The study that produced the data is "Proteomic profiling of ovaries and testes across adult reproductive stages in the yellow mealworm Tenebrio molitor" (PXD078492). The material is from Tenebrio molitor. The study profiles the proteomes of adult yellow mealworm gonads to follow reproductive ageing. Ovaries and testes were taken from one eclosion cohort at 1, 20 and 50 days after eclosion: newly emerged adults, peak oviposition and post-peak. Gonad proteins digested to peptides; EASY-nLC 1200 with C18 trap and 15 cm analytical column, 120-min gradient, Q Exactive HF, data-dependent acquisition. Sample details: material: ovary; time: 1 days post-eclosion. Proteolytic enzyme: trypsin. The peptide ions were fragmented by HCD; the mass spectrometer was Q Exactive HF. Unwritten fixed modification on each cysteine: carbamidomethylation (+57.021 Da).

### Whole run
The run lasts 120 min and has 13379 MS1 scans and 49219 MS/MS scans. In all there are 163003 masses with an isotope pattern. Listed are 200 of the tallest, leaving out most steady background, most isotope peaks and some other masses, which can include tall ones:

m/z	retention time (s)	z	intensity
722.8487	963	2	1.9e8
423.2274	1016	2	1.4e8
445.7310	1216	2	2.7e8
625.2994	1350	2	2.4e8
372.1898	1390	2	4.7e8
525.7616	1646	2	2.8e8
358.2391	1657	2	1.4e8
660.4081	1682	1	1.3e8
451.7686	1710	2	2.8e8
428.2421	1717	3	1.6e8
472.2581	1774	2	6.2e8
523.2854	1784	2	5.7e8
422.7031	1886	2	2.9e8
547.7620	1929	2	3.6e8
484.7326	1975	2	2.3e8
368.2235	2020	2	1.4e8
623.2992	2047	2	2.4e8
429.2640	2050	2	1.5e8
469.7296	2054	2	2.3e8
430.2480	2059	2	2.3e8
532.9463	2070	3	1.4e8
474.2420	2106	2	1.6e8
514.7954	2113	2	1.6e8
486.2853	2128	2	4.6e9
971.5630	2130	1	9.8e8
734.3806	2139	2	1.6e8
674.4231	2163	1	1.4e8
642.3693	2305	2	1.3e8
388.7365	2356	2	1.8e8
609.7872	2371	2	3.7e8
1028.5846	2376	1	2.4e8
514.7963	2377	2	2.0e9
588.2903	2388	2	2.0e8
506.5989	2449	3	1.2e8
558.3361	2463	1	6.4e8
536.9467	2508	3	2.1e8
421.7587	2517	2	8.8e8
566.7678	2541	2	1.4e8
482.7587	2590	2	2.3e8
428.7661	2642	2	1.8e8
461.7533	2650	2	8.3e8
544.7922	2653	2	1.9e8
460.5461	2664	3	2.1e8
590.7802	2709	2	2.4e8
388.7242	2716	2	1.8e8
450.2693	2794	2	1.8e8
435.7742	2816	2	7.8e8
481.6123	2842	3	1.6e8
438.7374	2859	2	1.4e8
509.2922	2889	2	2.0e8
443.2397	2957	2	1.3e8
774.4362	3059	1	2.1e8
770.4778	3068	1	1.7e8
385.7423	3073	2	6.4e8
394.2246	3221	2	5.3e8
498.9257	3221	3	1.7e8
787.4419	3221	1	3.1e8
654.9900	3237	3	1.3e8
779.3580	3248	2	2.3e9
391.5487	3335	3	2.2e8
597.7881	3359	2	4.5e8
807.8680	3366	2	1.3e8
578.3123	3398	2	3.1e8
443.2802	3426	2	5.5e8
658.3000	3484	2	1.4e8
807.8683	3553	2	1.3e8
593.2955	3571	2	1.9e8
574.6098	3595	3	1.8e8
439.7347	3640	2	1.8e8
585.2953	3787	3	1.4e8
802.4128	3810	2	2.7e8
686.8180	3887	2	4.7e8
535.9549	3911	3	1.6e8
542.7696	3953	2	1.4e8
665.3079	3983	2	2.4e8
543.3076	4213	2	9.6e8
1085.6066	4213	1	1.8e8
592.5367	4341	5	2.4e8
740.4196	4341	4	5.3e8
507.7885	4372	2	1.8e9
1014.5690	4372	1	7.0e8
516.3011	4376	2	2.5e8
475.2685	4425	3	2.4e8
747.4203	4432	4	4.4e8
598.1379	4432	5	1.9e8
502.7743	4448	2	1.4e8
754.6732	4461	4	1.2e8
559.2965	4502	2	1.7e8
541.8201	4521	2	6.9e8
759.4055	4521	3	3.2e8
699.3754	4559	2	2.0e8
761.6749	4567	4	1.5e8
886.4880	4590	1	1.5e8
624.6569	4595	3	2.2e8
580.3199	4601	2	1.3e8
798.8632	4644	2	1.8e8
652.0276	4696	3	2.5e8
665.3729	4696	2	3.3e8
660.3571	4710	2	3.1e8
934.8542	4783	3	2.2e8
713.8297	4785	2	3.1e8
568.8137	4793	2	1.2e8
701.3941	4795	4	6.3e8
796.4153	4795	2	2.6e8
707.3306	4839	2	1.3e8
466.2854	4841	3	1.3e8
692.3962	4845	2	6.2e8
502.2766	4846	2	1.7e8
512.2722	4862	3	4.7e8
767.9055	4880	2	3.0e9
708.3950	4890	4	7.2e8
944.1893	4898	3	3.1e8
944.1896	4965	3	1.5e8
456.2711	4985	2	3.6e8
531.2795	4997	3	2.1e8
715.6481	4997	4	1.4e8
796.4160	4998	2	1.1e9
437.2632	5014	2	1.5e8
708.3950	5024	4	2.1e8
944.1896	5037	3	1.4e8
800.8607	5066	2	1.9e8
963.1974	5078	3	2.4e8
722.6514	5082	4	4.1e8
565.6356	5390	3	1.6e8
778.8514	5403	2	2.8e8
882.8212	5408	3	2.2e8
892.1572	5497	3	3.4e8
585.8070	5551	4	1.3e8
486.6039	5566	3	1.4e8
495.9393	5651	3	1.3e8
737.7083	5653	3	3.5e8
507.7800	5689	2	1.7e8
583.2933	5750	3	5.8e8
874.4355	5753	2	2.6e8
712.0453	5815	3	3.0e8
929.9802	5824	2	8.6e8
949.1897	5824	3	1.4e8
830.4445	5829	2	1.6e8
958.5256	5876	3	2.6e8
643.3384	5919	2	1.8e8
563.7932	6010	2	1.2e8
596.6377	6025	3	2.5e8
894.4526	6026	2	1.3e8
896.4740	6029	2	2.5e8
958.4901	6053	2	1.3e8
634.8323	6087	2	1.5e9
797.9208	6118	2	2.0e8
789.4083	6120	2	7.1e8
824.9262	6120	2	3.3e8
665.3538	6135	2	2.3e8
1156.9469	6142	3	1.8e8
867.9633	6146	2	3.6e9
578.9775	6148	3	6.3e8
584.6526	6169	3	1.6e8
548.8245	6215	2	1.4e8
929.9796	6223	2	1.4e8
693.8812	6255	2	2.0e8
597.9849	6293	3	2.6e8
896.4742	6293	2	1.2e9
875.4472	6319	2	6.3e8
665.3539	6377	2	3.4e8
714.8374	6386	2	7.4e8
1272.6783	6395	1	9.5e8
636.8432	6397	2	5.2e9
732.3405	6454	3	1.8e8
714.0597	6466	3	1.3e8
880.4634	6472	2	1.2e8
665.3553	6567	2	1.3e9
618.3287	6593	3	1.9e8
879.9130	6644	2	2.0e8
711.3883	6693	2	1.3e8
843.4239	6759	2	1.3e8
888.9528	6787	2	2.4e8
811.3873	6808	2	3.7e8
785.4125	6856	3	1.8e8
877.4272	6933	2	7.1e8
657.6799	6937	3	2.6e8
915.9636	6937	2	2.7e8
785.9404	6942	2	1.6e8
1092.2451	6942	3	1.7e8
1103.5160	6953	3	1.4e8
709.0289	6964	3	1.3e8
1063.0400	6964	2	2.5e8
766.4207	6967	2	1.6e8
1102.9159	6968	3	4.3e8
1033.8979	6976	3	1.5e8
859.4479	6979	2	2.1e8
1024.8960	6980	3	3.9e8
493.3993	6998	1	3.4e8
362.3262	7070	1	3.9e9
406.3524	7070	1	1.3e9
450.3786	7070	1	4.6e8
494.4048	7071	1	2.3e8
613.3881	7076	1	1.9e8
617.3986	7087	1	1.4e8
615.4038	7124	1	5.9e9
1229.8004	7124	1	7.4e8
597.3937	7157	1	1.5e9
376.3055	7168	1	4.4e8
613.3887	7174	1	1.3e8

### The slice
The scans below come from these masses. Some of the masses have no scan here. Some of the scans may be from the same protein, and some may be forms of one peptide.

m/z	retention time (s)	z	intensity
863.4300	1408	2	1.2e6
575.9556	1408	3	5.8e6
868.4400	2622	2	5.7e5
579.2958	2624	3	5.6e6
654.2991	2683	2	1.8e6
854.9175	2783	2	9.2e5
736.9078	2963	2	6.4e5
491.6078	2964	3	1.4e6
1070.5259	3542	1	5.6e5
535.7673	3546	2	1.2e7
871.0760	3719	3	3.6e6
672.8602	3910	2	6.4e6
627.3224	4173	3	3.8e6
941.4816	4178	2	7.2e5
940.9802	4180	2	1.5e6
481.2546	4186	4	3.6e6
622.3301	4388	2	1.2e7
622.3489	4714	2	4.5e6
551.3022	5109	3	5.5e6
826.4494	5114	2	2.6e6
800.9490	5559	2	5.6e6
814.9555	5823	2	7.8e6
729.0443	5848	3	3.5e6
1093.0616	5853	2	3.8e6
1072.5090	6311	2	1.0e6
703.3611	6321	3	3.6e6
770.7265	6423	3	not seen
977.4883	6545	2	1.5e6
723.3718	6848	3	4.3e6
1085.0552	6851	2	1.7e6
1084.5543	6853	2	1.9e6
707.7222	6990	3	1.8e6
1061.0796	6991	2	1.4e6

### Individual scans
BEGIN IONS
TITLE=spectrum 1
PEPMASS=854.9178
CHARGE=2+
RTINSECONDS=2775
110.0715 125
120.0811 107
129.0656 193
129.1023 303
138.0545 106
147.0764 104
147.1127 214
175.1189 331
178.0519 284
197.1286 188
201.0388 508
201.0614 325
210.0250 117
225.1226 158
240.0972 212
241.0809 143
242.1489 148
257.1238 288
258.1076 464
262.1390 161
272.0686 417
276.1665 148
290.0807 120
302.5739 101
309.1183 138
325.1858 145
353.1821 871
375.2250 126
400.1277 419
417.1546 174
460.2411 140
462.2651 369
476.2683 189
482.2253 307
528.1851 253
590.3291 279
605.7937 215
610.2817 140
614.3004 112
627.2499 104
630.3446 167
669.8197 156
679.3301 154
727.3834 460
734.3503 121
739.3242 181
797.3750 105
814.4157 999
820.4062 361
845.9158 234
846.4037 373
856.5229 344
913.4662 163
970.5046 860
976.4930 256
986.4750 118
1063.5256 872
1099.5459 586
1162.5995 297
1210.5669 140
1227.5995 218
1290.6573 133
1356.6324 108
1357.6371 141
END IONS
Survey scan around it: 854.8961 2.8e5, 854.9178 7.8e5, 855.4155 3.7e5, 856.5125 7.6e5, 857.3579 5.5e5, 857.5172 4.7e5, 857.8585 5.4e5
Assignment: [Gln->pyro-Glu]-QLQEQEGVSHQSVTR (prob. 99%)
Peaks accounted for:
m/z 175.1189: y1 +R
m/z 276.1665: y2 +T
m/z 462.2651: y4 +SV
m/z 590.3291: y5 +Q
m/z 727.3834: y6 +H
m/z 814.4157: y7 +S
m/z 970.5046: y9 +GV
m/z 1099.5459: y10 +E
m/z 1227.5995: y11 +Q
m/z 614.3004: y11^2
m/z 225.1226: b2 +[Gln->pyro-Glu]-QL
m/z 353.1821: b3 +Q
m/z 482.2253: b4 +E
m/z 610.2817: b5 +Q
m/z 739.3242: b6 +E
m/z 1210.5669: y11-17
m/z 605.7937: y11-17^2
m/z 669.8197: y12-18^2
m/z 734.3503: y13-17^2
m/z 197.1286: a2
m/z 325.1858: a3
m/z 845.9158: p-18^2
m/z 846.4037: p-17^2
m/z 240.0972: int(QE-18)
m/z 242.1489: int(LQ)
m/z 258.1076: int(QE)
m/z 110.0715: immonium H
Probably co-isolated: ECQQVSGVSQETIDK, 2+, precursor 854.40. Ions: y1 147.1127, y2 262.1390, b2 290.0807, y3 375.2250, y4 476.2683, y7 820.4062, y9 976.4930, y10 1063.5256, y11 1162.5995, y12 1290.6573

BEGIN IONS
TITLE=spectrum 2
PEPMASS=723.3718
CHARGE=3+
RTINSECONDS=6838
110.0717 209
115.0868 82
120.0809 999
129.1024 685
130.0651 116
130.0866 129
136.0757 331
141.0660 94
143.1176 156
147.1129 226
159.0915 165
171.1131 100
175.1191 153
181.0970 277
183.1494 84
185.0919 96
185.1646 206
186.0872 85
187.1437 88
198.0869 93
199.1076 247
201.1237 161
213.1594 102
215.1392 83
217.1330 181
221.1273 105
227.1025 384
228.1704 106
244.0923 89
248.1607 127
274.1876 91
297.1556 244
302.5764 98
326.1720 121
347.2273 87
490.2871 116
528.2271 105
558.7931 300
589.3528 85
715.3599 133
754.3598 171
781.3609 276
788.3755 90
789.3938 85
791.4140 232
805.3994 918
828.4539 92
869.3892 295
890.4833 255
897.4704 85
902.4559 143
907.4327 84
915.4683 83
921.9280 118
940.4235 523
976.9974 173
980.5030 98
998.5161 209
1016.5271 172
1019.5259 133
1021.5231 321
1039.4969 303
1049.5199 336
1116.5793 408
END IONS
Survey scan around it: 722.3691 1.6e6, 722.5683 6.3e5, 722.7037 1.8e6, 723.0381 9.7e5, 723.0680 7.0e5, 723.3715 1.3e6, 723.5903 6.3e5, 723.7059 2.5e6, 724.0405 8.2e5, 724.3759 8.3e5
Assignment: SKIEQELSTIVADYDEVTK (prob. 99%)
Peaks accounted for:
m/z 147.1129: y1 +K
m/z 248.1607: y2 +T
m/z 347.2273: y3 +V
m/z 754.3598: y6 +YDE
m/z 869.3892: y7 +D
m/z 940.4235: y8 +A
m/z 1039.4969: y9 +V
m/z 976.9974: y17^2
m/z 715.3599: b6
m/z 828.4539: b7 +L
m/z 915.4683: b8 +S
m/z 1016.5271: b9 +T
m/z 789.3938: b14^2
m/z 129.1024: y1-18
m/z 130.0866: y1-17
m/z 199.1076: b2-17
m/z 897.4704: b8-18
m/z 998.5161: b9-18
m/z 136.0757: immonium Y

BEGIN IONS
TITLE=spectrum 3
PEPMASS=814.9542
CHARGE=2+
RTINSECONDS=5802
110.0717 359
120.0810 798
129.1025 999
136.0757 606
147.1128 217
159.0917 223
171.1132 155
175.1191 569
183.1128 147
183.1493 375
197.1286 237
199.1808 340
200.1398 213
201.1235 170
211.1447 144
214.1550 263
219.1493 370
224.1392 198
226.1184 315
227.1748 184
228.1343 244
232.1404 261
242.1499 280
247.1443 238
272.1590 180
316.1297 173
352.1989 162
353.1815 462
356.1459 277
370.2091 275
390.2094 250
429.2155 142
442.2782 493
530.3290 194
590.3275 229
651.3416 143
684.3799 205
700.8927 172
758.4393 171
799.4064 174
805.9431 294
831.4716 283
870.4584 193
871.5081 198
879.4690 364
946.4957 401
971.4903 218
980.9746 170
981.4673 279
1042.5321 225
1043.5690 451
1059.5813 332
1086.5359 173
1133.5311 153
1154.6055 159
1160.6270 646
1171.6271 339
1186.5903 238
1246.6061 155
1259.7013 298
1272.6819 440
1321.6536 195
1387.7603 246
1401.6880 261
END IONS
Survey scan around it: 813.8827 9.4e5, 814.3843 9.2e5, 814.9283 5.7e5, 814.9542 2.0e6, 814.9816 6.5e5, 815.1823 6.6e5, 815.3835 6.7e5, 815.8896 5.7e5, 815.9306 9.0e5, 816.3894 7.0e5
Assignment: QLQVTLDQLSISQR (prob. 99%)
Peaks accounted for:
m/z 175.1191: y1 +R
m/z 390.2094: y3 +SQ
m/z 590.3275: y5 +SI
m/z 831.4716: y7 +QL
m/z 946.4957: y8 +D
m/z 1059.5813: y9 +L
m/z 1160.6270: y10 +T
m/z 1259.7013: y11 +V
m/z 1387.7603: y12 +Q
m/z 242.1499: b2 +QL
m/z 370.2091: b3 +Q
m/z 224.1392: b2-18
m/z 352.1989: b3-18
m/z 353.1815: b3-17
m/z 214.1550: a2
m/z 805.9431: p-18^2
Probably co-isolated: VFFDM[Oxidation]TADNQPLGR, 2+, precursor 813.88. Ions: y2 232.1404, b2 247.1443, y4 442.2782, y6 684.3799, y7 799.4064, y9 971.4903

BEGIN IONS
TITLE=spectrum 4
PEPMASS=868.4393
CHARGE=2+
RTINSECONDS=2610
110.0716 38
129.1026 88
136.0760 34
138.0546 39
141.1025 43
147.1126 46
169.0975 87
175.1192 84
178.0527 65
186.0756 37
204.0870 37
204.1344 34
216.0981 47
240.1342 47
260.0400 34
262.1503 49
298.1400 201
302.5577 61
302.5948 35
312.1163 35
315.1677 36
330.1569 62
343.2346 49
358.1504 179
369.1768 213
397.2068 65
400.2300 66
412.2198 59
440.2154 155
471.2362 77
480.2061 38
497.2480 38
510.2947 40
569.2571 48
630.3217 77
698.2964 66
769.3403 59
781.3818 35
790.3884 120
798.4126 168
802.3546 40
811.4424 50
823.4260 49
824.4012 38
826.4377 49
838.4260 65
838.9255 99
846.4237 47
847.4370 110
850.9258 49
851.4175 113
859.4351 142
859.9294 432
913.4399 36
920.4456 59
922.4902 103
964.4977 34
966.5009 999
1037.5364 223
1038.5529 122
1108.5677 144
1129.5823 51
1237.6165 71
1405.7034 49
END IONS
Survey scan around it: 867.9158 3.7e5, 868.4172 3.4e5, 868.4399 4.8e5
Assignment: RLENERDELTAAYR (prob. 90%)
Peaks accounted for:
m/z 175.1192: y1 +R
m/z 823.4260: y7
m/z 412.2198: y7^2
m/z 790.3884: y13^2
m/z 798.4126: b6
m/z 913.4399: b7 +D
m/z 781.3818: b13^2
m/z 920.4456: y8-18
m/z 859.4351: p-18^2
m/z 859.9294: p-17^2
m/z 136.0760: immonium Y

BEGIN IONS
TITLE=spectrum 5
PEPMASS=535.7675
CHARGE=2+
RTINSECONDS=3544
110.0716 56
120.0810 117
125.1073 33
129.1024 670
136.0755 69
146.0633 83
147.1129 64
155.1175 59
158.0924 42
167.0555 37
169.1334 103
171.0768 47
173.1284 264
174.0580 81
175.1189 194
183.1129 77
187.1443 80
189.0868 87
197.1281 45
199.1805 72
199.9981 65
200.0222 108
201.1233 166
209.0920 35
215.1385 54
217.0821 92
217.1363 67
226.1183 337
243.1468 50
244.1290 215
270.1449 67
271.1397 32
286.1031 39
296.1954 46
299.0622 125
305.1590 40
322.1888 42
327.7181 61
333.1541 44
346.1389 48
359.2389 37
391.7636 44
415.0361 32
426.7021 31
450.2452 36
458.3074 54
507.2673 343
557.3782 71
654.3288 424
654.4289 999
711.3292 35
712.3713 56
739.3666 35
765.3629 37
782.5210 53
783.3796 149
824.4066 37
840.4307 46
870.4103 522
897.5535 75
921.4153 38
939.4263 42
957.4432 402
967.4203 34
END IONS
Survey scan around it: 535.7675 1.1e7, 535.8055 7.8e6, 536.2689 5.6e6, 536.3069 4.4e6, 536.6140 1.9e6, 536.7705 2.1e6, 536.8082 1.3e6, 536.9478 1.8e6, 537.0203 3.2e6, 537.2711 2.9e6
Assignment: LSSEFGQFR (prob. 99%)
Peaks accounted for:
m/z 175.1189: y1 +R
m/z 322.1888: y2 +F
m/z 450.2452: y3 +Q
m/z 507.2673: y4 +G
m/z 783.3796: y6 +EF
m/z 870.4103: y7 +S
m/z 957.4432: y8 +S
m/z 201.1233: b2 +LS
m/z 158.0924: y1-17
m/z 305.1590: y2-17
m/z 765.3629: y6-18
m/z 426.7021: y7-18^2
m/z 939.4263: y8-18
m/z 183.1129: b2-18
m/z 270.1449: b3-18
m/z 173.1284: a2
m/z 333.1541: int(FGQ)
m/z 120.0810: immonium F

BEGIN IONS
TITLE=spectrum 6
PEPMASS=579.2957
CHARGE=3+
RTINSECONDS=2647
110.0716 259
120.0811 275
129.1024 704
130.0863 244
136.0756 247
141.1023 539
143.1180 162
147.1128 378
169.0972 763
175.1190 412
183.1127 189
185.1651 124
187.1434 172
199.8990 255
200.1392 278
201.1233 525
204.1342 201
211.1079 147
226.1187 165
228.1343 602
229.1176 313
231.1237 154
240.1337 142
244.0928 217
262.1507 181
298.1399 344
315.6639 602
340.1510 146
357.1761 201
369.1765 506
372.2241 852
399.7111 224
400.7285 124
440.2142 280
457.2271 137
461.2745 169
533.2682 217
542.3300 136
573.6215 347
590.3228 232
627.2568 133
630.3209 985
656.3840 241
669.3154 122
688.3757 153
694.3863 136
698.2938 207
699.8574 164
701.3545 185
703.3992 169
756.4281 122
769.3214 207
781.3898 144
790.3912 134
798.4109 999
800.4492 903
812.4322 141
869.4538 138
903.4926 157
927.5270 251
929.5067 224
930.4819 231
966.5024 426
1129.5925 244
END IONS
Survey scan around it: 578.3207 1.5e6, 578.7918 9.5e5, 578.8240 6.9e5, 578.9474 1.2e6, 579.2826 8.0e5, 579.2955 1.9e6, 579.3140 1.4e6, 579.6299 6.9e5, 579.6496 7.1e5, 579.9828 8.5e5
The same neutral mass as scan 4, in a different charge state. The peaks in common include scan 4's b6, b13^2, y1 and y13^2.
Assignment: RLENERDELTAAYR (prob. 99%)
Peaks accounted for:
m/z 175.1190: y1 +R
m/z 694.3863: y6
m/z 669.3154: y11^2
m/z 790.3912: y13^2 +LE
m/z 798.4109: b6
m/z 399.7111: b6^2
m/z 457.2271: b7^2 +D
m/z 699.8574: b12^2
m/z 781.3898: b13^2 +Y
m/z 573.6215: p-17^3
m/z 136.0756: immonium Y
Probably co-isolated: EEAPAEAAPAPAPAAESR, 3+, precursor 578.95. Ions: y2 262.1507, y5 533.2682, b6 627.2568, y6 630.3209, b7 698.2938, y7 701.3545, y10 966.5024

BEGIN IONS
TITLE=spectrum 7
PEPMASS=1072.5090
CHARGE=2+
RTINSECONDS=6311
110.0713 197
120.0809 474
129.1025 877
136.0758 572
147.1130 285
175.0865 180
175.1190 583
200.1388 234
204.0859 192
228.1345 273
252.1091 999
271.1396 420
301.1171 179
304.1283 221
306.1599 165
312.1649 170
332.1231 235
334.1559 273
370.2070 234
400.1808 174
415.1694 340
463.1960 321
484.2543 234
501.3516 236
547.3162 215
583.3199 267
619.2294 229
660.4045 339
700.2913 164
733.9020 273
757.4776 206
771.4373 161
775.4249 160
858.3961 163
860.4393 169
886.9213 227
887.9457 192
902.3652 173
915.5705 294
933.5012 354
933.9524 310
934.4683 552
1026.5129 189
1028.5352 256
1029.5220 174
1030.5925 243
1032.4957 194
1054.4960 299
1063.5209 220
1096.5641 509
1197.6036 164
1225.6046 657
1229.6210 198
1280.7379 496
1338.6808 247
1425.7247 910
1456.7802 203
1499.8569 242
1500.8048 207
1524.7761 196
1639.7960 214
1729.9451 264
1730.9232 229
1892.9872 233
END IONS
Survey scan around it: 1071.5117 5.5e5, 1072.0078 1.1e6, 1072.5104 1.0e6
Assignment: SSGGGSADVSIEYSADLSALTR picked at isotope +1 (prob. 99%)
Peaks accounted for:
m/z 175.1190: y1 +R
m/z 547.3162: y5
m/z 660.4045: y6 +L
m/z 775.4249: y7 +D
m/z 933.5012: y9 +SA
m/z 1096.5641: y10 +Y
m/z 1225.6046: y11 +E
m/z 1338.6808: y12 +I
m/z 1425.7247: y13 +S
m/z 1524.7761: y14 +V
m/z 1639.7960: y15 +D
m/z 619.2294: b8
m/z 700.2913: b9-18
m/z 136.0758: immonium Y

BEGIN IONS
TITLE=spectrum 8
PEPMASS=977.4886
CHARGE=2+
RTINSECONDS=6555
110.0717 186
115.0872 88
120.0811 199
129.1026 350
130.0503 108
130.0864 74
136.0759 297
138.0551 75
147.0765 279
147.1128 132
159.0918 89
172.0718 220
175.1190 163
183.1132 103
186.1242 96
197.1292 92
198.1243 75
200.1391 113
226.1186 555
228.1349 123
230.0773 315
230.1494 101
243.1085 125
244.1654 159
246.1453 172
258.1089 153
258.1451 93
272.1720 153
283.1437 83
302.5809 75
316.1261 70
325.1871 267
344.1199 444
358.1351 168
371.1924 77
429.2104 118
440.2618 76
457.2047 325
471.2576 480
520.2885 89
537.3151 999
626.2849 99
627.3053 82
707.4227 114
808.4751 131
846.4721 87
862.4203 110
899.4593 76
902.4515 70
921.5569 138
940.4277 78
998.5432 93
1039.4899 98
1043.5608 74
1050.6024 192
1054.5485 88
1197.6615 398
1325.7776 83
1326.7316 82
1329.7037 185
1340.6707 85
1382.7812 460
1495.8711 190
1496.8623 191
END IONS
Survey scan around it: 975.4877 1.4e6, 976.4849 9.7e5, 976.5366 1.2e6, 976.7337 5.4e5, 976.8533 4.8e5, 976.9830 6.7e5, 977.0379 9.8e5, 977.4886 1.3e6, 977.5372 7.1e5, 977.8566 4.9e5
Assignment: IEQELSTIVADYDEVTK picked at isotope +1 (prob. 60%); another sequence or form (prob. 40%)
Peaks accounted for:
m/z 147.1128: y1 +K
m/z 940.4277: y8
m/z 1039.4899: y9 +V
m/z 627.3053: y11^2 +TI
m/z 1340.6707: y12 +S
m/z 371.1924: b3 +IEQ
m/z 129.1026: y1-18
m/z 130.0864: y1-17
m/z 230.1494: y2-18
m/z 136.0759: immonium Y

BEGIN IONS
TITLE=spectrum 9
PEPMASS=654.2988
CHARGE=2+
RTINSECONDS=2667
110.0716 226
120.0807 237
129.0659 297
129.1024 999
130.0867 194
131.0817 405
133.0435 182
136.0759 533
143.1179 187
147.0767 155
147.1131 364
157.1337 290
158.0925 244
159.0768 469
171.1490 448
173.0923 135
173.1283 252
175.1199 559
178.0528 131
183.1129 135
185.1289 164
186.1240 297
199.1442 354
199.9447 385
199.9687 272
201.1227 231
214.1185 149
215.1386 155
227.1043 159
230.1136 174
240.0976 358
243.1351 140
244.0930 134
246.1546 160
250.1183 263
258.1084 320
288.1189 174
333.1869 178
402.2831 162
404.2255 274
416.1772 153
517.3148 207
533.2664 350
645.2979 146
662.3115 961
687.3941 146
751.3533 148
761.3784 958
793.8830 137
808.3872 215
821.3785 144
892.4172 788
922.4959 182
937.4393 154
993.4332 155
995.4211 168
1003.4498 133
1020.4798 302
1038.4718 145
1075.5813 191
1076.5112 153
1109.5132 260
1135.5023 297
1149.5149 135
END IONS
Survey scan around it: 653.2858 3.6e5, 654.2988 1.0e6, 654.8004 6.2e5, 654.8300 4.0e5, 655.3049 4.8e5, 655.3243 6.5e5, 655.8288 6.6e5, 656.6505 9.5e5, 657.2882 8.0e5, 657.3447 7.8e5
Assignment: SAEQMVEEAGTR (prob. 99%)
Peaks accounted for:
m/z 175.1199: y1 +R
m/z 333.1869: y3 +GT
m/z 404.2255: y4 +A
m/z 533.2664: y5 +E
m/z 662.3115: y6 +E
m/z 761.3784: y7 +V
m/z 892.4172: y8 +M
m/z 1020.4798: y9 +Q
m/z 1149.5149: y10 +E
m/z 159.0768: b2 +SA
m/z 288.1189: b3 +E
m/z 416.1772: b4 +Q
m/z 158.0925: y1-17
m/z 1003.4498: y9-17
m/z 131.0817: a2
m/z 645.2979: p-18^2
m/z 230.1136: int(AGT)
m/z 240.0976: int(EAG-18)
m/z 258.1084: int(EAG)

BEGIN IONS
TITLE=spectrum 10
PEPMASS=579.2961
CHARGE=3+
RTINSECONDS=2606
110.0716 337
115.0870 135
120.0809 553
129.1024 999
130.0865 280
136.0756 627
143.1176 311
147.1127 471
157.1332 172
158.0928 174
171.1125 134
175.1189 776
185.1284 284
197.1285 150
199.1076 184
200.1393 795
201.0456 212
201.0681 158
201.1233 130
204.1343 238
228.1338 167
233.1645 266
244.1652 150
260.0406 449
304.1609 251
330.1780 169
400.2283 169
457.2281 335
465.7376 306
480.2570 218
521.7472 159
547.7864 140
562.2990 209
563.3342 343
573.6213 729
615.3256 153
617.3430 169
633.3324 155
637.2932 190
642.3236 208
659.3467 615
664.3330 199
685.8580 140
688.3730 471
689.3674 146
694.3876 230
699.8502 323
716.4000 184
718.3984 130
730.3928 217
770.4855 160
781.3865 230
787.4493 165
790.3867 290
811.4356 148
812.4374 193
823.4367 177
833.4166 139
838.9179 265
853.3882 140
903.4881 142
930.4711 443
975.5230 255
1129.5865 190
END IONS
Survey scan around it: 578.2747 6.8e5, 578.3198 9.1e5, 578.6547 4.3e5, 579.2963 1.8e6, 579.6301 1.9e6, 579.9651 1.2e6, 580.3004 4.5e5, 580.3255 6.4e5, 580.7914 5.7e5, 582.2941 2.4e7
The same precursor as scan 6. Recurring here: scan 6's b7^2, b12^2, b13^2, y1, y6 and y13^2.
Assignment: RLENERDELTAAYR (prob. 99%)
Peaks accounted for:
m/z 175.1189: y1 +R
m/z 480.2570: y4 +AAY
m/z 694.3876: y6 +LT
m/z 823.4367: y7 +E
m/z 547.7864: y9^2 +RD
m/z 790.3867: y13^2
m/z 642.3236: b5
m/z 457.2281: b7^2 +RD
m/z 521.7472: b8^2 +E
m/z 664.3330: b11^2 +LTA
m/z 699.8502: b12^2 +A
m/z 781.3865: b13^2 +Y
m/z 158.0928: y1-17
m/z 573.6213: p-17^3
m/z 136.0756: immonium Y

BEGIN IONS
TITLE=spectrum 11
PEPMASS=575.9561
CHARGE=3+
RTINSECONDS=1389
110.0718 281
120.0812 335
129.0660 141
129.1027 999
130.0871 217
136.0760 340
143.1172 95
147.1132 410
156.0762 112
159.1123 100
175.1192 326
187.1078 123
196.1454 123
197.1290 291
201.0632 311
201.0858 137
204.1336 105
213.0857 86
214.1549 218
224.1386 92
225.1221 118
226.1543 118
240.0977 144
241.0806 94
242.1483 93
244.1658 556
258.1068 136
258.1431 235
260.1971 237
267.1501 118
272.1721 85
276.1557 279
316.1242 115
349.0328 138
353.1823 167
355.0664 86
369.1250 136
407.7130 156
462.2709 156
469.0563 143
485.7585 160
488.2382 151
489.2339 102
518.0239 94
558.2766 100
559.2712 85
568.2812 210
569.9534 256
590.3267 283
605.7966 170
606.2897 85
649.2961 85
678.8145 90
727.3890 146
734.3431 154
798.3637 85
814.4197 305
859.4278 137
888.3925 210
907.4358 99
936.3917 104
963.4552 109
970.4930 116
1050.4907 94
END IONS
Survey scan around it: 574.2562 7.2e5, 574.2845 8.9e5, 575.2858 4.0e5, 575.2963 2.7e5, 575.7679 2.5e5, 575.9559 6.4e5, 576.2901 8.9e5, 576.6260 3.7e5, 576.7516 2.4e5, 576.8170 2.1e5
Compared with scan 1, the neutral mass is about 17.03 Da heavier. Shared peaks include scan 1's y1, y4, y5, y6 and y7. Shifted by that mass: scan 1's b2 to 242.1483.
Assignment: QLQEQEGVSHQSVTR (prob. 99%)
Peaks accounted for:
m/z 175.1192: y1 +R
m/z 462.2709: y4 +SVT
m/z 590.3267: y5 +Q
m/z 727.3890: y6 +H
m/z 814.4197: y7 +S
m/z 407.7130: y7^2
m/z 485.7585: y9^2 +GV
m/z 242.1483: b2 +QL
m/z 605.7966: y11-17^2
m/z 734.3431: y13-17^2
m/z 224.1386: b2-18
m/z 225.1221: b2-17
m/z 353.1823: b3-17
m/z 214.1549: a2
m/z 569.9534: p-18^3
m/z 110.0718: immonium H

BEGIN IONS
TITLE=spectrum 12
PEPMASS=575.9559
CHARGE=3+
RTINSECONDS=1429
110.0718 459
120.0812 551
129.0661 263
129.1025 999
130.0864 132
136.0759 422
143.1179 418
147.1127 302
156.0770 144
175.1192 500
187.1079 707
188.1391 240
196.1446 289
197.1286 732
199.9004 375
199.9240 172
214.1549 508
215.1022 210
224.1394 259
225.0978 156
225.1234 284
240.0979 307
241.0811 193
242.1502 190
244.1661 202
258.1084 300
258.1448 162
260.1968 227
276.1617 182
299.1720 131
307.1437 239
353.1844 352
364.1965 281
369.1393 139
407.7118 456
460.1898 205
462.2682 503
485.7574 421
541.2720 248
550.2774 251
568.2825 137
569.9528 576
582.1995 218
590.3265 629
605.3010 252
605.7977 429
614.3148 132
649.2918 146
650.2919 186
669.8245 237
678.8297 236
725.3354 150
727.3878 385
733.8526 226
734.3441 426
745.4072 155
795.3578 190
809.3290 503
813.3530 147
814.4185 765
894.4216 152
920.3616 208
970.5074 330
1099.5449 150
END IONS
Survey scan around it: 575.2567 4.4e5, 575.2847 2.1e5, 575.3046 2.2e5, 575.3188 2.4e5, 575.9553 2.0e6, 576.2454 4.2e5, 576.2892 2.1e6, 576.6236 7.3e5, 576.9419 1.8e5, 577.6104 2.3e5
The same precursor as scan 11. Recurring here: scan 11's b2, y1, y4, y5, y6, y7, y7^2 and y9^2.
Assignment: QLQEQEGVSHQSVTR (prob. 99%)
Peaks accounted for:
m/z 175.1192: y1 +R
m/z 462.2682: y4 +SVT
m/z 590.3265: y5 +Q
m/z 727.3878: y6 +H
m/z 364.1965: y6^2
m/z 814.4185: y7 +S
m/z 407.7118: y7^2
m/z 970.5074: y9 +GV
m/z 485.7574: y9^2
m/z 1099.5449: y10 +E
m/z 550.2774: y10^2
m/z 678.8297: y12^2 +EQ
m/z 242.1502: b2 +QL
m/z 541.2720: y10-18^2
m/z 605.3010: y11-18^2
m/z 605.7977: y11-17^2
m/z 669.8245: y12-18^2
m/z 733.8526: y13-18^2
m/z 734.3441: y13-17^2
m/z 224.1394: b2-18
m/z 225.1234: b2-17
m/z 353.1844: b3-17
m/z 795.3578: b7-18
m/z 214.1549: a2
m/z 569.9528: p-18^3
m/z 187.1079: int(VS)
m/z 225.0978: int(SH)
m/z 240.0979: int(QE-18)
m/z 258.1084: int(QE)
m/z 110.0718: immonium H

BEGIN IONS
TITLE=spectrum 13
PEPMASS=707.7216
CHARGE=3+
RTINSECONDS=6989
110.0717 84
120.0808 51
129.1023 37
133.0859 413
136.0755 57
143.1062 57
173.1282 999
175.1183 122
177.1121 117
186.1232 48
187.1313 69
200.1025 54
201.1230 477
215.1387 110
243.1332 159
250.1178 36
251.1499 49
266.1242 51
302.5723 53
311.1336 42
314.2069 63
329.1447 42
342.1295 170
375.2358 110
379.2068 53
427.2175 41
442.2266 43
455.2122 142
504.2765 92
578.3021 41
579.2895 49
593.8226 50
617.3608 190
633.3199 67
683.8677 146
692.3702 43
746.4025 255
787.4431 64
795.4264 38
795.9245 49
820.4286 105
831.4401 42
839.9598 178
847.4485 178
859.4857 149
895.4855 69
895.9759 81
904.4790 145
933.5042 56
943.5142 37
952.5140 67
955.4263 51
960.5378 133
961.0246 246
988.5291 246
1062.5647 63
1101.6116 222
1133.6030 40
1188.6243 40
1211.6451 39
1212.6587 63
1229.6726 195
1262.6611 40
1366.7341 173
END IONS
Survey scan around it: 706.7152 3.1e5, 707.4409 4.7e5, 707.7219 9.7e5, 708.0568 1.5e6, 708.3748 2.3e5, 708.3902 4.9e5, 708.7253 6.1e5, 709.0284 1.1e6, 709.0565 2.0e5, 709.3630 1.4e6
Assignment: SLLEAQLHQIEIELESIR (prob. 99%)
Peaks accounted for:
m/z 175.1183: y1 +R
m/z 375.2358: y3 +SI
m/z 504.2765: y4 +E
m/z 617.3608: y5 +L
m/z 746.4025: y6 +E
m/z 859.4857: y7 +I
m/z 988.5291: y8 +E
m/z 1101.6116: y9 +I
m/z 1229.6726: y10 +Q
m/z 1366.7341: y11 +H
m/z 683.8677: y11^2
m/z 839.9598: y14^2 +AQL
m/z 904.4790: y15^2 +E
m/z 961.0246: y16^2 +L
m/z 201.1230: b2 +SL
m/z 314.2069: b3 +L
m/z 1262.6611: b11
m/z 795.9245: y13-17^2
m/z 831.4401: y14-17^2
m/z 952.5140: y16-17^2
m/z 173.1282: a2
m/z 200.1025: int(AQ)
m/z 215.1387: int(LE-28)
m/z 243.1332: int(LE)
m/z 251.1499: int(LH)
m/z 266.1242: int(HQ)
m/z 311.1336: int(EAQ-18)
m/z 329.1447: int(EAQ)
m/z 379.2068: int(QLH)
m/z 442.2266: int(LEAQ)
m/z 110.0717: immonium H

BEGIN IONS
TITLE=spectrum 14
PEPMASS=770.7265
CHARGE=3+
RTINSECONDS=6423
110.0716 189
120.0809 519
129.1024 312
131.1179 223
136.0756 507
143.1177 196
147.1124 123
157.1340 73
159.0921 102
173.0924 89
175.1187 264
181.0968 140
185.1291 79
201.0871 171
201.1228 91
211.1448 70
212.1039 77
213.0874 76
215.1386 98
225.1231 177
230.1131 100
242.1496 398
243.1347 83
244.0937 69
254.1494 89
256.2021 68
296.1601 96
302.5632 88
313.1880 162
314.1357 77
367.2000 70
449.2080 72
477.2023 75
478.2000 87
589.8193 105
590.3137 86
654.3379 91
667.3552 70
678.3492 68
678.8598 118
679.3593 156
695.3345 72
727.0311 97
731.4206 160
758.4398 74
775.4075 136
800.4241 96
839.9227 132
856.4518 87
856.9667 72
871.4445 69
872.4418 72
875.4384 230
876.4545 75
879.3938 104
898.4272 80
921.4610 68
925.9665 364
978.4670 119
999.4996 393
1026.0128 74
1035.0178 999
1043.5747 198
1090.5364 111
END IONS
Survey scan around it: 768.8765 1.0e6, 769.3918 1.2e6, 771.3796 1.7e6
Assignment: IQAFTAEIEEIRGNYESALR (prob. 90%)
Peaks accounted for:
m/z 175.1187: y1 +R
m/z 589.8193: y10^2
m/z 654.3379: y11^2 +E
m/z 775.4075: y13^2 +IE
m/z 839.9227: y14^2 +E
m/z 875.4384: y15^2 +A
m/z 925.9665: y16^2 +T
m/z 999.4996: y17^2 +F
m/z 1035.0178: y18^2 +A
m/z 242.1496: b2 +IQ
m/z 313.1880: b3 +A
m/z 1026.0128: y18-18^2
m/z 1090.5364: y19-17^2
m/z 225.1231: b2-17
m/z 296.1601: b3-17
m/z 856.4518: b8-18
m/z 157.1340: int(AL-28)
m/z 173.0924: int(TA)
m/z 185.1291: int(AL)
m/z 201.0871: int(AE)
m/z 215.1386: int(EI-28)
m/z 243.1347: int(EI)
m/z 120.0809: immonium F
m/z 136.0756: immonium Y

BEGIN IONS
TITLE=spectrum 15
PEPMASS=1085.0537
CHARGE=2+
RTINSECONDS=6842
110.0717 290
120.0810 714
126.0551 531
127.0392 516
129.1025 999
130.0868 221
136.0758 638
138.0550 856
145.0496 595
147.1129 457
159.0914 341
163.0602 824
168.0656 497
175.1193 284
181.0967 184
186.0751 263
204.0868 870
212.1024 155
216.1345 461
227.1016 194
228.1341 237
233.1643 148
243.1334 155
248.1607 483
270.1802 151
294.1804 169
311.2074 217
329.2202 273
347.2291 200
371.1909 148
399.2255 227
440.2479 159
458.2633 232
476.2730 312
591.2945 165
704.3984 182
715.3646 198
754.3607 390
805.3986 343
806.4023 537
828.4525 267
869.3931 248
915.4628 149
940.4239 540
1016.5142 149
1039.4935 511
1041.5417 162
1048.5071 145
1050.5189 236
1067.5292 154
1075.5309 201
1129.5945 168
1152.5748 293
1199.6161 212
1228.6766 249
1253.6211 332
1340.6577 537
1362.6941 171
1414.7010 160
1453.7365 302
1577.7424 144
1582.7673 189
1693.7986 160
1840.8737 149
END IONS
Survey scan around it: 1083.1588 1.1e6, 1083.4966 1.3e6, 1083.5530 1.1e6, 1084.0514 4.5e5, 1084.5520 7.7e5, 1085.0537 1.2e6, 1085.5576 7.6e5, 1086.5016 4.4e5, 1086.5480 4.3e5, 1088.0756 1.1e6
Assignment: SKIEQELSTIVADYDEVTK picked at isotope +1 (prob. 99%)
Peaks accounted for:
m/z 147.1129: y1 +K
m/z 248.1607: y2 +T
m/z 347.2291: y3 +V
m/z 476.2730: y4 +E
m/z 591.2945: y5 +D
m/z 754.3607: y6 +Y
m/z 869.3931: y7 +D
m/z 940.4239: y8 +A
m/z 1039.4935: y9 +V
m/z 1152.5748: y10 +I
m/z 1253.6211: y11 +T
m/z 1340.6577: y12 +S
m/z 1453.7365: y13 +L
m/z 1582.7673: y14 +E
m/z 216.1345: b2 +SK
m/z 329.2202: b3 +I
m/z 458.2633: b4 +E
m/z 715.3646: b6 +QE
m/z 828.4525: b7 +L
m/z 915.4628: b8 +S
m/z 1016.5142: b9 +T
m/z 1129.5945: b10 +I
m/z 1228.6766: b11 +V
m/z 129.1025: y1-18
m/z 130.0868: y1-17
m/z 1693.7986: y15-17
m/z 311.2074: b3-18
m/z 440.2479: b4-18
m/z 1075.5309: p-18^2
m/z 243.1334: int(IE)
m/z 371.1909: int(IEQ)
m/z 399.2255: int(IVAD)
m/z 136.0758: immonium Y

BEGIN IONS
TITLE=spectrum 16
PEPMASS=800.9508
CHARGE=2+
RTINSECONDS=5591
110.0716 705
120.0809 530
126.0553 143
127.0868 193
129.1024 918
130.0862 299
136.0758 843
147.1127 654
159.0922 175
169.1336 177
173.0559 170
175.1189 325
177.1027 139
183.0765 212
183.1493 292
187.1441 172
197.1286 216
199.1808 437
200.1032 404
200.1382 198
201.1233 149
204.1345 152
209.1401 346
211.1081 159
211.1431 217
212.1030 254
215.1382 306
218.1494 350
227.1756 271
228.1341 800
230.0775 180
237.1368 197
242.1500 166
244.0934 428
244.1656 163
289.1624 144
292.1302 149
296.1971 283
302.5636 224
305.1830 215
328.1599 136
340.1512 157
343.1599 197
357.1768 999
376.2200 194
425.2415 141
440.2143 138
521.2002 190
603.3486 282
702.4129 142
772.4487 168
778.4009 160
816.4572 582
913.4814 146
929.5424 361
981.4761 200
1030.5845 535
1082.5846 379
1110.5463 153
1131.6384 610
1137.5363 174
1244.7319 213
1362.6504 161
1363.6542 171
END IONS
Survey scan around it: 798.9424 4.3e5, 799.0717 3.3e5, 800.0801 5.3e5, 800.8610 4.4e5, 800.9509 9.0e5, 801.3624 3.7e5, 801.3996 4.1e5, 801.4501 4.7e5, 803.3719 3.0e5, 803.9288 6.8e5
Assignment: INELTTINVNLASAK (prob. 99%)
Peaks accounted for:
m/z 147.1127: y1 +K
m/z 218.1494: y2 +A
m/z 305.1830: y3 +S
m/z 376.2200: y4 +A
m/z 603.3486: y6 +NL
m/z 702.4129: y7 +V
m/z 816.4572: y8 +N
m/z 929.5424: y9 +I
m/z 1030.5845: y10 +T
m/z 1131.6384: y11 +T
m/z 1244.7319: y12 +L
m/z 228.1341: b2 +IN
m/z 357.1768: b3 +E
m/z 129.1024: y1-18
m/z 130.0862: y1-17
m/z 201.1233: y2-17
m/z 211.1081: b2-17
m/z 340.1512: b3-17
m/z 200.1382: a2
m/z 328.1599: int(NVN)

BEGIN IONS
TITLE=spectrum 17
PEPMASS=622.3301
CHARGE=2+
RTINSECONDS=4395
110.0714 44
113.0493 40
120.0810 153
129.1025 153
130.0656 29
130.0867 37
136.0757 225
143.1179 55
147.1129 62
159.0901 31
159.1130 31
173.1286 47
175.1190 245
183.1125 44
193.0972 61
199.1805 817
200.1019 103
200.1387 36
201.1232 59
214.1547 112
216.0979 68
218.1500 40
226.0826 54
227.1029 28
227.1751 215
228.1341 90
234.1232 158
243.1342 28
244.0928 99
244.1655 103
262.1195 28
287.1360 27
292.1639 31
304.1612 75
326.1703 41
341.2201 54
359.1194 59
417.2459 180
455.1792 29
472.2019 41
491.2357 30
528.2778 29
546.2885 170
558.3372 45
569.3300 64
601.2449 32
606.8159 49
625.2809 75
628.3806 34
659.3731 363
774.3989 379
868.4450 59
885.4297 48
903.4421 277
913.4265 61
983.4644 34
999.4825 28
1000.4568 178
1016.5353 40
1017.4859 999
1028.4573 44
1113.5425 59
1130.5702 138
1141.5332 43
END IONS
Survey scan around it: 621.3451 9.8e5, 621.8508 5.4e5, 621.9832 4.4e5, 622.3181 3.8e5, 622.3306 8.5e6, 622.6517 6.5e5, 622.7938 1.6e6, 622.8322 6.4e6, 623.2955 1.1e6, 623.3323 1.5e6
Assignment: LLNEDLEIER (prob. 99%)
Peaks accounted for:
m/z 175.1190: y1 +R
m/z 304.1612: y2 +E
m/z 417.2459: y3 +I
m/z 546.2885: y4 +E
m/z 659.3731: y5 +L
m/z 774.3989: y6 +D
m/z 903.4421: y7 +E
m/z 1017.4859: y8 +N
m/z 1130.5702: y9 +L
m/z 227.1751: b2 +LL
m/z 341.2201: b3 +N
m/z 287.1360: y2-17
m/z 528.2778: y4-18
m/z 885.4297: y7-18
m/z 999.4825: y8-18
m/z 1000.4568: y8-17
m/z 1113.5425: y9-17
m/z 199.1805: a2
m/z 200.1387: int(LN-28)
m/z 216.0979: int(NE-28)
m/z 226.0826: int(NE-18)
m/z 228.1341: int(LN)
m/z 243.1342: int(LE)
m/z 244.0928: int(NE)
m/z 359.1194: int(NED)
m/z 472.2019: int(LNED)

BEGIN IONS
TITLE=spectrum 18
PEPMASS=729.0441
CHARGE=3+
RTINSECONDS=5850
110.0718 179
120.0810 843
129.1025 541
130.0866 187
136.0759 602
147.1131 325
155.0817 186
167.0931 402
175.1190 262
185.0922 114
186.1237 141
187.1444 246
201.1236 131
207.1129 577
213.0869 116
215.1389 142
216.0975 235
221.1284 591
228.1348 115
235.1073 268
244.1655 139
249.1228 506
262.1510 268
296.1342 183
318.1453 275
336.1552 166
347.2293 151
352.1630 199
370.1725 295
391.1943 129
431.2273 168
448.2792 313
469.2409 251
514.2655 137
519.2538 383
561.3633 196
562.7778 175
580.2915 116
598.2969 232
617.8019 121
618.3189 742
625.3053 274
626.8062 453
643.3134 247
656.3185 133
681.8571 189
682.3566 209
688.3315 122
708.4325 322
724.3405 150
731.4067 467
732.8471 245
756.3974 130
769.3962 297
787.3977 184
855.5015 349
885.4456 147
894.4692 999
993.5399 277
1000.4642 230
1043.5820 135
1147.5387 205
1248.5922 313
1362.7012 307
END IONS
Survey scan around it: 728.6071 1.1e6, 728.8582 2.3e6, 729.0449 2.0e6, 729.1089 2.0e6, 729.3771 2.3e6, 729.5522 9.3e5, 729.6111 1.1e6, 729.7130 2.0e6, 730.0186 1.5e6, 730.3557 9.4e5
Assignment: TFVTTSSVPGSQVYLVQESR (prob. 99%)
Peaks accounted for:
m/z 175.1190: y1 +R
m/z 262.1510: y2 +S
m/z 391.1943: y3 +E
m/z 519.2538: y4 +Q
m/z 618.3189: y5 +V
m/z 731.4067: y6 +L
m/z 894.4692: y7 +Y
m/z 993.5399: y8 +V
m/z 1362.7012: y12
m/z 681.8571: y12^2
m/z 249.1228: b2 +TF
m/z 431.2273: b4-18
m/z 221.1284: a2
m/z 370.1725: int(PGSQ)
m/z 469.2409: int(PGSQV)
m/z 120.0810: immonium F
m/z 136.0759: immonium Y
m/z 682.3566: y12^2 M+1

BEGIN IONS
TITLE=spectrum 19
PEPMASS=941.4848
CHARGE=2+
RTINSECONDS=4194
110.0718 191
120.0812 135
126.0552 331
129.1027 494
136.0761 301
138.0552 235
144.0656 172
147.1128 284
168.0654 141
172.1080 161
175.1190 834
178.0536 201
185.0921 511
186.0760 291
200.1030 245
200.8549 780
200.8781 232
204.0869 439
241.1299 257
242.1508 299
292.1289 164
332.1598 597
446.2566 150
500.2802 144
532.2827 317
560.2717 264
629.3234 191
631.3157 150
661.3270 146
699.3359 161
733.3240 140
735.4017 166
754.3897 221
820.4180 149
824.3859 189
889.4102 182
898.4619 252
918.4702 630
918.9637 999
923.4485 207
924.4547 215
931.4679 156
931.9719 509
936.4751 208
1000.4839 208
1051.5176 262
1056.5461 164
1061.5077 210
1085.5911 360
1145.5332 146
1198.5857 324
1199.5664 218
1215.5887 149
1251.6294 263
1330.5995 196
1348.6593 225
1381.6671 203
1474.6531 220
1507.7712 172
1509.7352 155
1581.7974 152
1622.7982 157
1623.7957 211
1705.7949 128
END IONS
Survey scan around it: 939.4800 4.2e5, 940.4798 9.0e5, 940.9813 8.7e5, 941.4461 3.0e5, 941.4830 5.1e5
Assignment: TRLEETVNLYEQTQR picked at isotope +2 (prob. 99%)
Peaks accounted for:
m/z 175.1190: y1 +R
m/z 532.2827: y4 +QTQ
m/z 661.3270: y5 +E
m/z 824.3859: y6 +Y
m/z 1051.5176: y8 +NL
m/z 1251.6294: y10 +TV
m/z 1509.7352: y12 +EE
m/z 1622.7982: y13 +L
m/z 500.2802: b4
m/z 629.3234: b5 +E
m/z 1348.6593: b11
m/z 241.1299: b2-17
m/z 931.4679: p-18^2
m/z 931.9719: p-17^2
m/z 136.0761: immonium Y
m/z 1623.7957: y13 M+1

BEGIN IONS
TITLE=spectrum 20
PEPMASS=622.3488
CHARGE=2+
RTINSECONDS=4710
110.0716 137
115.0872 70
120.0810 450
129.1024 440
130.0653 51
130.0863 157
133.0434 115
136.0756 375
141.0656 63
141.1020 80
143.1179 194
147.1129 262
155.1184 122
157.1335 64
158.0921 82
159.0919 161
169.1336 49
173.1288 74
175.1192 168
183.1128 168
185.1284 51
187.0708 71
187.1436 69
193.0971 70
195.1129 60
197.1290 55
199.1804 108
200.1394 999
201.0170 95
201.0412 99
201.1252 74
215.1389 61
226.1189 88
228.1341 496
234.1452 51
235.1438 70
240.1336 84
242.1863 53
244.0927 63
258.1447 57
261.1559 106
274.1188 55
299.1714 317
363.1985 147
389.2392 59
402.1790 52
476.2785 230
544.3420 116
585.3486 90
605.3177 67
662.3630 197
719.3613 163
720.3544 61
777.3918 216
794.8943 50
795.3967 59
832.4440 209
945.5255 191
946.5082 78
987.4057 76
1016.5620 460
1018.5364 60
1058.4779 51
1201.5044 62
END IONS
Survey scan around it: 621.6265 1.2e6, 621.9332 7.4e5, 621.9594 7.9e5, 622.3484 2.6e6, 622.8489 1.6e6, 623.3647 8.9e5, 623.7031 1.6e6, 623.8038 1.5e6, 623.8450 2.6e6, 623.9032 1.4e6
Assignment: NIALLNESLEK (prob. 99%)
Peaks accounted for:
m/z 147.1129: y1 +K
m/z 389.2392: y3 +LE
m/z 605.3177: y5 +ES
m/z 719.3613: y6 +N
m/z 832.4440: y7 +L
m/z 945.5255: y8 +L
m/z 1016.5620: y9 +A
m/z 228.1341: b2 +NI
m/z 299.1714: b3 +A
m/z 129.1024: y1-18
m/z 130.0863: y1-17
m/z 258.1447: y2-18
m/z 200.1394: a2
Probably co-isolated: CNLRPCEGVDWITSR, 3+, precursor 621.63. Ions: y1 175.1192, y3 363.1985, y5 662.3630, y6 777.3918, b10 1201.5044

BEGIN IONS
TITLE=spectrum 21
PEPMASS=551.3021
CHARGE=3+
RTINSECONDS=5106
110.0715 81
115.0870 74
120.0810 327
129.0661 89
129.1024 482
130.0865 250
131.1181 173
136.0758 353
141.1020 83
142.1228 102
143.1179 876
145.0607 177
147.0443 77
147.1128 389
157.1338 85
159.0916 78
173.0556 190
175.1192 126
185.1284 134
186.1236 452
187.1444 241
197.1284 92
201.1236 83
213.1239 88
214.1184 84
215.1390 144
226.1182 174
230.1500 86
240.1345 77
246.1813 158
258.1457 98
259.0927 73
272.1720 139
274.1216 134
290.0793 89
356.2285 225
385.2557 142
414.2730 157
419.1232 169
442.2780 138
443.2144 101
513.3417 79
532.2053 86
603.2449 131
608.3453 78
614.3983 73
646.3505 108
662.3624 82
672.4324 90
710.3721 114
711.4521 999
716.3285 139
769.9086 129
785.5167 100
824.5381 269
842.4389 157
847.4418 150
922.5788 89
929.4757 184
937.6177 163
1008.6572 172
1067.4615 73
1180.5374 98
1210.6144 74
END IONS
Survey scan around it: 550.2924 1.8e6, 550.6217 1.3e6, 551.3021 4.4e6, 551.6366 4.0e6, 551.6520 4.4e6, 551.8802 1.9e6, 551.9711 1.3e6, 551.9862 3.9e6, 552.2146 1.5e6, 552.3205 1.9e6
Assignment: ITEQEEHIEALLVK (prob. 99%)
Peaks accounted for:
m/z 147.1128: y1 +K
m/z 246.1813: y2 +V
m/z 672.4324: y6
m/z 785.5167: y7 +I
m/z 922.5788: y8 +H
m/z 769.9086: y13^2
m/z 215.1390: b2 +IT
m/z 1180.5374: b10
m/z 129.1024: y1-18
m/z 130.0865: y1-17
m/z 646.3505: y11-17^2
m/z 710.3721: y12-18^2
m/z 197.1284: b2-18
m/z 187.1444: a2
m/z 110.0715: immonium H

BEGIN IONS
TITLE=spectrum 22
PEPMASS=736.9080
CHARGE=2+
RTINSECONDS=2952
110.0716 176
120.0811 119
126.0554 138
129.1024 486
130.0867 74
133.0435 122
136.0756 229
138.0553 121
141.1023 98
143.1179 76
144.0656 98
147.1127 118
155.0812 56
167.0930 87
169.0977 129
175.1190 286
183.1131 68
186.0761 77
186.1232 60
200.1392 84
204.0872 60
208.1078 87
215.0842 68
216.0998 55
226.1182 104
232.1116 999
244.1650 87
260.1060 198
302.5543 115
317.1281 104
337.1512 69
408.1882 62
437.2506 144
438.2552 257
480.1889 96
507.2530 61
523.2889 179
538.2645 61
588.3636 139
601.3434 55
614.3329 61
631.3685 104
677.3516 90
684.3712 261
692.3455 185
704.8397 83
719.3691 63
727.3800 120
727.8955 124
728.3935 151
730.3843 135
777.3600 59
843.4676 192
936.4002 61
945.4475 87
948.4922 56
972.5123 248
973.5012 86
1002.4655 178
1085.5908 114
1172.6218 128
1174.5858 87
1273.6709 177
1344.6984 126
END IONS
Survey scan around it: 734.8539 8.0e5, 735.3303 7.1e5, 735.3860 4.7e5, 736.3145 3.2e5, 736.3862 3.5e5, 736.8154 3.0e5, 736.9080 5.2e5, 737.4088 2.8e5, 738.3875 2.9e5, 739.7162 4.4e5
Assignment: KATSIEIEQLNAR (prob. 99%)
Peaks accounted for:
m/z 175.1190: y1 +R
m/z 601.3434: y5
m/z 730.3843: y6 +E
m/z 843.4676: y7 +I
m/z 972.5123: y8 +E
m/z 1085.5908: y9 +I
m/z 1172.6218: y10 +S
m/z 1273.6709: y11 +T
m/z 1344.6984: y12 +A
m/z 200.1392: b2 +KA
m/z 614.3329: b11^2
m/z 183.1131: b2-17
m/z 727.8955: p-18^2
m/z 728.3935: p-17^2

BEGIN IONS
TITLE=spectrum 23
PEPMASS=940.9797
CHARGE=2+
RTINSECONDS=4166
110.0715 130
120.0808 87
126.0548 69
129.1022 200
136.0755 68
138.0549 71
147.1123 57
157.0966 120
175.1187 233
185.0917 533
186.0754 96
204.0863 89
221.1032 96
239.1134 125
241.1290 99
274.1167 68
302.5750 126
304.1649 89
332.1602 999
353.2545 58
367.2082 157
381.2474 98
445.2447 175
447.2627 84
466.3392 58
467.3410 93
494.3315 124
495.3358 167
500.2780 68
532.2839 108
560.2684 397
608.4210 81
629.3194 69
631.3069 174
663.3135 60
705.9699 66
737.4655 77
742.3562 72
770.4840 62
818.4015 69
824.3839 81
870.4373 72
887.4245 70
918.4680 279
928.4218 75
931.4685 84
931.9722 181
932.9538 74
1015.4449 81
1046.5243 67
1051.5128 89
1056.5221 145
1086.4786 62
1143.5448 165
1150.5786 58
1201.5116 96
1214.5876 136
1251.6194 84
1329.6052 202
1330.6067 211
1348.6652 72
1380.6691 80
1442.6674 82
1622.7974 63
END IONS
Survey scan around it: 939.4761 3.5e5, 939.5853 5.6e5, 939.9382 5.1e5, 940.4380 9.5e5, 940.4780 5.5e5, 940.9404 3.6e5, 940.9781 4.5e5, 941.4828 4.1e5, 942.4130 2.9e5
Assignment: TRLEETVNLYEQTQR picked at isotope +1 (prob. 99%)
Peaks accounted for:
m/z 175.1187: y1 +R
m/z 532.2839: y4 +QTQ
m/z 824.3839: y6 +YE
m/z 1051.5128: y8 +NL
m/z 1150.5786: y9 +V
m/z 1251.6194: y10 +T
m/z 1380.6691: y11 +E
m/z 1622.7974: y13 +LE
m/z 500.2780: b4
m/z 629.3194: b5 +E
m/z 1348.6652: b11
m/z 241.1290: b2-17
m/z 931.4685: p-18^2
m/z 931.9722: p-17^2
m/z 136.0755: immonium Y

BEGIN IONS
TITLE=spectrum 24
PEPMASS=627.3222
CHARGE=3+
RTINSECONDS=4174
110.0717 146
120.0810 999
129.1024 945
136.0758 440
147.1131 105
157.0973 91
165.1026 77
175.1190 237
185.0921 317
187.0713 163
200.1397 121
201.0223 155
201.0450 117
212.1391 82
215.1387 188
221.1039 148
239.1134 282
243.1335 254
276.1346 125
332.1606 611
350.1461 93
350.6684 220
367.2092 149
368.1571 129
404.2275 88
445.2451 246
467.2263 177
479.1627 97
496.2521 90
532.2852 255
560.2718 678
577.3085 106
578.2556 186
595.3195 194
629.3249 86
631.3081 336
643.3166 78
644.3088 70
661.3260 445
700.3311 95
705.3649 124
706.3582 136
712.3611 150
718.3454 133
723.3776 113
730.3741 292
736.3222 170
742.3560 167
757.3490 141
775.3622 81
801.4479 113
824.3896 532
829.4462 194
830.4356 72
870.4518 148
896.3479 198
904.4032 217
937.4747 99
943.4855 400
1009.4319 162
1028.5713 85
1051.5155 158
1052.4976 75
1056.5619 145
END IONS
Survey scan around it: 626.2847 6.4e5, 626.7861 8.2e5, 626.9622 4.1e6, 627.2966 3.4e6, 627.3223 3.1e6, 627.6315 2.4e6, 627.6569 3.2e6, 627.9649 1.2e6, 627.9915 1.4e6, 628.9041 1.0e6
Assignment: TRLEETVNLYEQTQR (prob. 99%)
Peaks accounted for:
m/z 175.1190: y1 +R
m/z 404.2275: y3 +TQ
m/z 532.2852: y4 +Q
m/z 661.3260: y5 +E
m/z 824.3896: y6 +Y
m/z 937.4747: y7 +L
m/z 1051.5155: y8 +N
m/z 629.3249: b5
m/z 730.3741: b6 +T
m/z 829.4462: b7 +V
m/z 943.4855: b8 +N
m/z 1056.5619: b9 +L
m/z 643.3166: y5-18
m/z 712.3611: b6-18
m/z 801.4479: a7
m/z 1028.5713: a9
m/z 136.0758: immonium Y

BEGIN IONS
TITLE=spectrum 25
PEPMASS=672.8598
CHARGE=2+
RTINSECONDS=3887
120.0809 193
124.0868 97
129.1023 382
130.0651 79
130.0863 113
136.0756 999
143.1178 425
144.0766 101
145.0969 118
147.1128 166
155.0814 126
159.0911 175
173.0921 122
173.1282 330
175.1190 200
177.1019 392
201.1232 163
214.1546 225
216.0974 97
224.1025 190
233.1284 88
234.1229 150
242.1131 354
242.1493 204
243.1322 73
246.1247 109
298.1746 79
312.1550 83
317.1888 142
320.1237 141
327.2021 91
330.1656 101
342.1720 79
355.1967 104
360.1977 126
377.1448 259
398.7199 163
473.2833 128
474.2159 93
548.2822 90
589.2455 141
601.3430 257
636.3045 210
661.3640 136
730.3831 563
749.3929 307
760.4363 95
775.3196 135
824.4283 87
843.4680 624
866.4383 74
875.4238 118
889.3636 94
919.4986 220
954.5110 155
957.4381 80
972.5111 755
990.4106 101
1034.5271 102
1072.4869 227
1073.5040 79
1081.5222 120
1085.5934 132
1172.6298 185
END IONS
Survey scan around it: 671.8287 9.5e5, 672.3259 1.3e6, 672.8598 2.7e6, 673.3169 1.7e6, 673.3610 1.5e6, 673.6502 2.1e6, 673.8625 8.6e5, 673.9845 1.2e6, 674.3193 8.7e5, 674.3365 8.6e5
Relative to scan 22, this peptide measures about 128.10 Da lighter. Recurring here: scan 22's y1, y5, y6, y7, y8, y9 and y10.
Assignment: ATSIEIEQLNAR (prob. 99%)
Peaks accounted for:
m/z 175.1190: y1 +R
m/z 360.1977: y3 +NA
m/z 473.2833: y4 +L
m/z 601.3430: y5 +Q
m/z 730.3831: y6 +E
m/z 843.4680: y7 +I
m/z 972.5111: y8 +E
m/z 1085.5934: y9 +I
m/z 1172.6298: y10 +S
m/z 173.0921: b2 +AT
m/z 155.0814: b2-18
m/z 242.1131: b3-18
m/z 355.1967: b4-18
m/z 145.0969: a2
m/z 312.1550: int(SIE-18)
m/z 330.1656: int(SIE)

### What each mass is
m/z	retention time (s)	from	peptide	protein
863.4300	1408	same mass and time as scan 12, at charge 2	QLQEQEGVSHQSVTR	Myosin tail domain-containing protein (A0A8J6L999)
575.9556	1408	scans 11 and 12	QLQEQEGVSHQSVTR	Myosin tail domain-containing protein (A0A8J6L999)
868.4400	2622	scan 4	RLENERDELTAAYR	Myosin tail domain-containing protein (A0A8J6L999)
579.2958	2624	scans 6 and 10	RLENERDELTAAYR	Myosin tail domain-containing protein (A0A8J6L999)
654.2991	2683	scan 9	SAEQMVEEAGTR	Myosin tail domain-containing protein (A0A8J6L999)
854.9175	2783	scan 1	[Gln->pyro-Glu]-QLQEQEGVSHQSVTR	Myosin tail domain-containing protein (A0A8J6L999)
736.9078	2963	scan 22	KATSIEIEQLNAR	Myosin tail domain-containing protein (A0A8J6L999)
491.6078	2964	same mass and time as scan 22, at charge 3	KATSIEIEQLNAR	Myosin tail domain-containing protein (A0A8J6L999)
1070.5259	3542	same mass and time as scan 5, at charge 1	LSSEFGQFR	Myosin tail domain-containing protein (A0A8J6L999)
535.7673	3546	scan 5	LSSEFGQFR	Myosin tail domain-containing protein (A0A8J6L999)
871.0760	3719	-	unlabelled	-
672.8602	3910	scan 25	ATSIEIEQLNAR	Myosin tail domain-containing protein (A0A8J6L999)
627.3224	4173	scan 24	TRLEETVNLYEQTQR	Myosin tail domain-containing protein (A0A8J6L999)
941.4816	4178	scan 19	TRLEETVNLYEQTQR picked at isotope +2	Myosin tail domain-containing protein (A0A8J6L999)
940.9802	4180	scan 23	TRLEETVNLYEQTQR picked at isotope +1	Myosin tail domain-containing protein (A0A8J6L999)
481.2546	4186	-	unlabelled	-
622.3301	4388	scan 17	LLNEDLEIER	Myosin tail domain-containing protein (A0A8J6L999)
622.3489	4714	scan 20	NIALLNESLEK	Myosin tail domain-containing protein (A0A8J6L999)
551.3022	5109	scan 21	ITEQEEHIEALLVK	Myosin tail domain-containing protein (A0A8J6L999)
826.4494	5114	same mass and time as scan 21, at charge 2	ITEQEEHIEALLVK	Myosin tail domain-containing protein (A0A8J6L999)
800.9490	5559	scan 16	INELTTINVNLASAK	Myosin tail domain-containing protein (A0A8J6L999)
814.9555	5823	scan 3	QLQVTLDQLSISQR	Myosin tail domain-containing protein (A0A8J6L999)
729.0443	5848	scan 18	TFVTTSSVPGSQVYLVQESR	Myosin tail domain-containing protein (A0A8J6L999)
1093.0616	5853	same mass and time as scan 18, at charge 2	TFVTTSSVPGSQVYLVQESR	Myosin tail domain-containing protein (A0A8J6L999)
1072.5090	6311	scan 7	SSGGGSADVSIEYSADLSALTR picked at isotope +1	Myosin tail domain-containing protein (A0A8J6L999)
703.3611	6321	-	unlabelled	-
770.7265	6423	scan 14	IQAFTAEIEEIRGNYESALR	Myosin tail domain-containing protein (A0A8J6L999)
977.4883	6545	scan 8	IEQELSTIVADYDEVTK picked at isotope +1 (uncertain)	Myosin tail domain-containing protein (A0A8J6L999), if the peptide is right
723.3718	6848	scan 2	SKIEQELSTIVADYDEVTK	Myosin tail domain-containing protein (A0A8J6L999)
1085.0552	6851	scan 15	SKIEQELSTIVADYDEVTK picked at isotope +1	Myosin tail domain-containing protein (A0A8J6L999)
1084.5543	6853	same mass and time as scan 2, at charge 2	SKIEQELSTIVADYDEVTK	Myosin tail domain-containing protein (A0A8J6L999)
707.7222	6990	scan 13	SLLEAQLHQIEIELESIR	Myosin tail domain-containing protein (A0A8J6L999)
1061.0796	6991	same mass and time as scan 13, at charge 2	SLLEAQLHQIEIELESIR	Myosin tail domain-containing protein (A0A8J6L999)

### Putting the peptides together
- Scans 1, 2, 3, 4, 5, 6, 7, 9, 10, 11, 12, 13, 14, 15, 16, 17, 18, 19, 20, 21, 22, 23, 24 and 25: 17 peptides of Myosin tail domain-containing protein (GEV33_012127, A0A8J6L999). These scans cover residues 15-36, 43-52, 317-334, 387-400, 448-462, 522-535, 551-559, 826-838, 902-915, 917-936, 940-985, 1099-1109, 1120-1134 and 1165-1184 of its 1186 residues. Scan 8 may belong here too.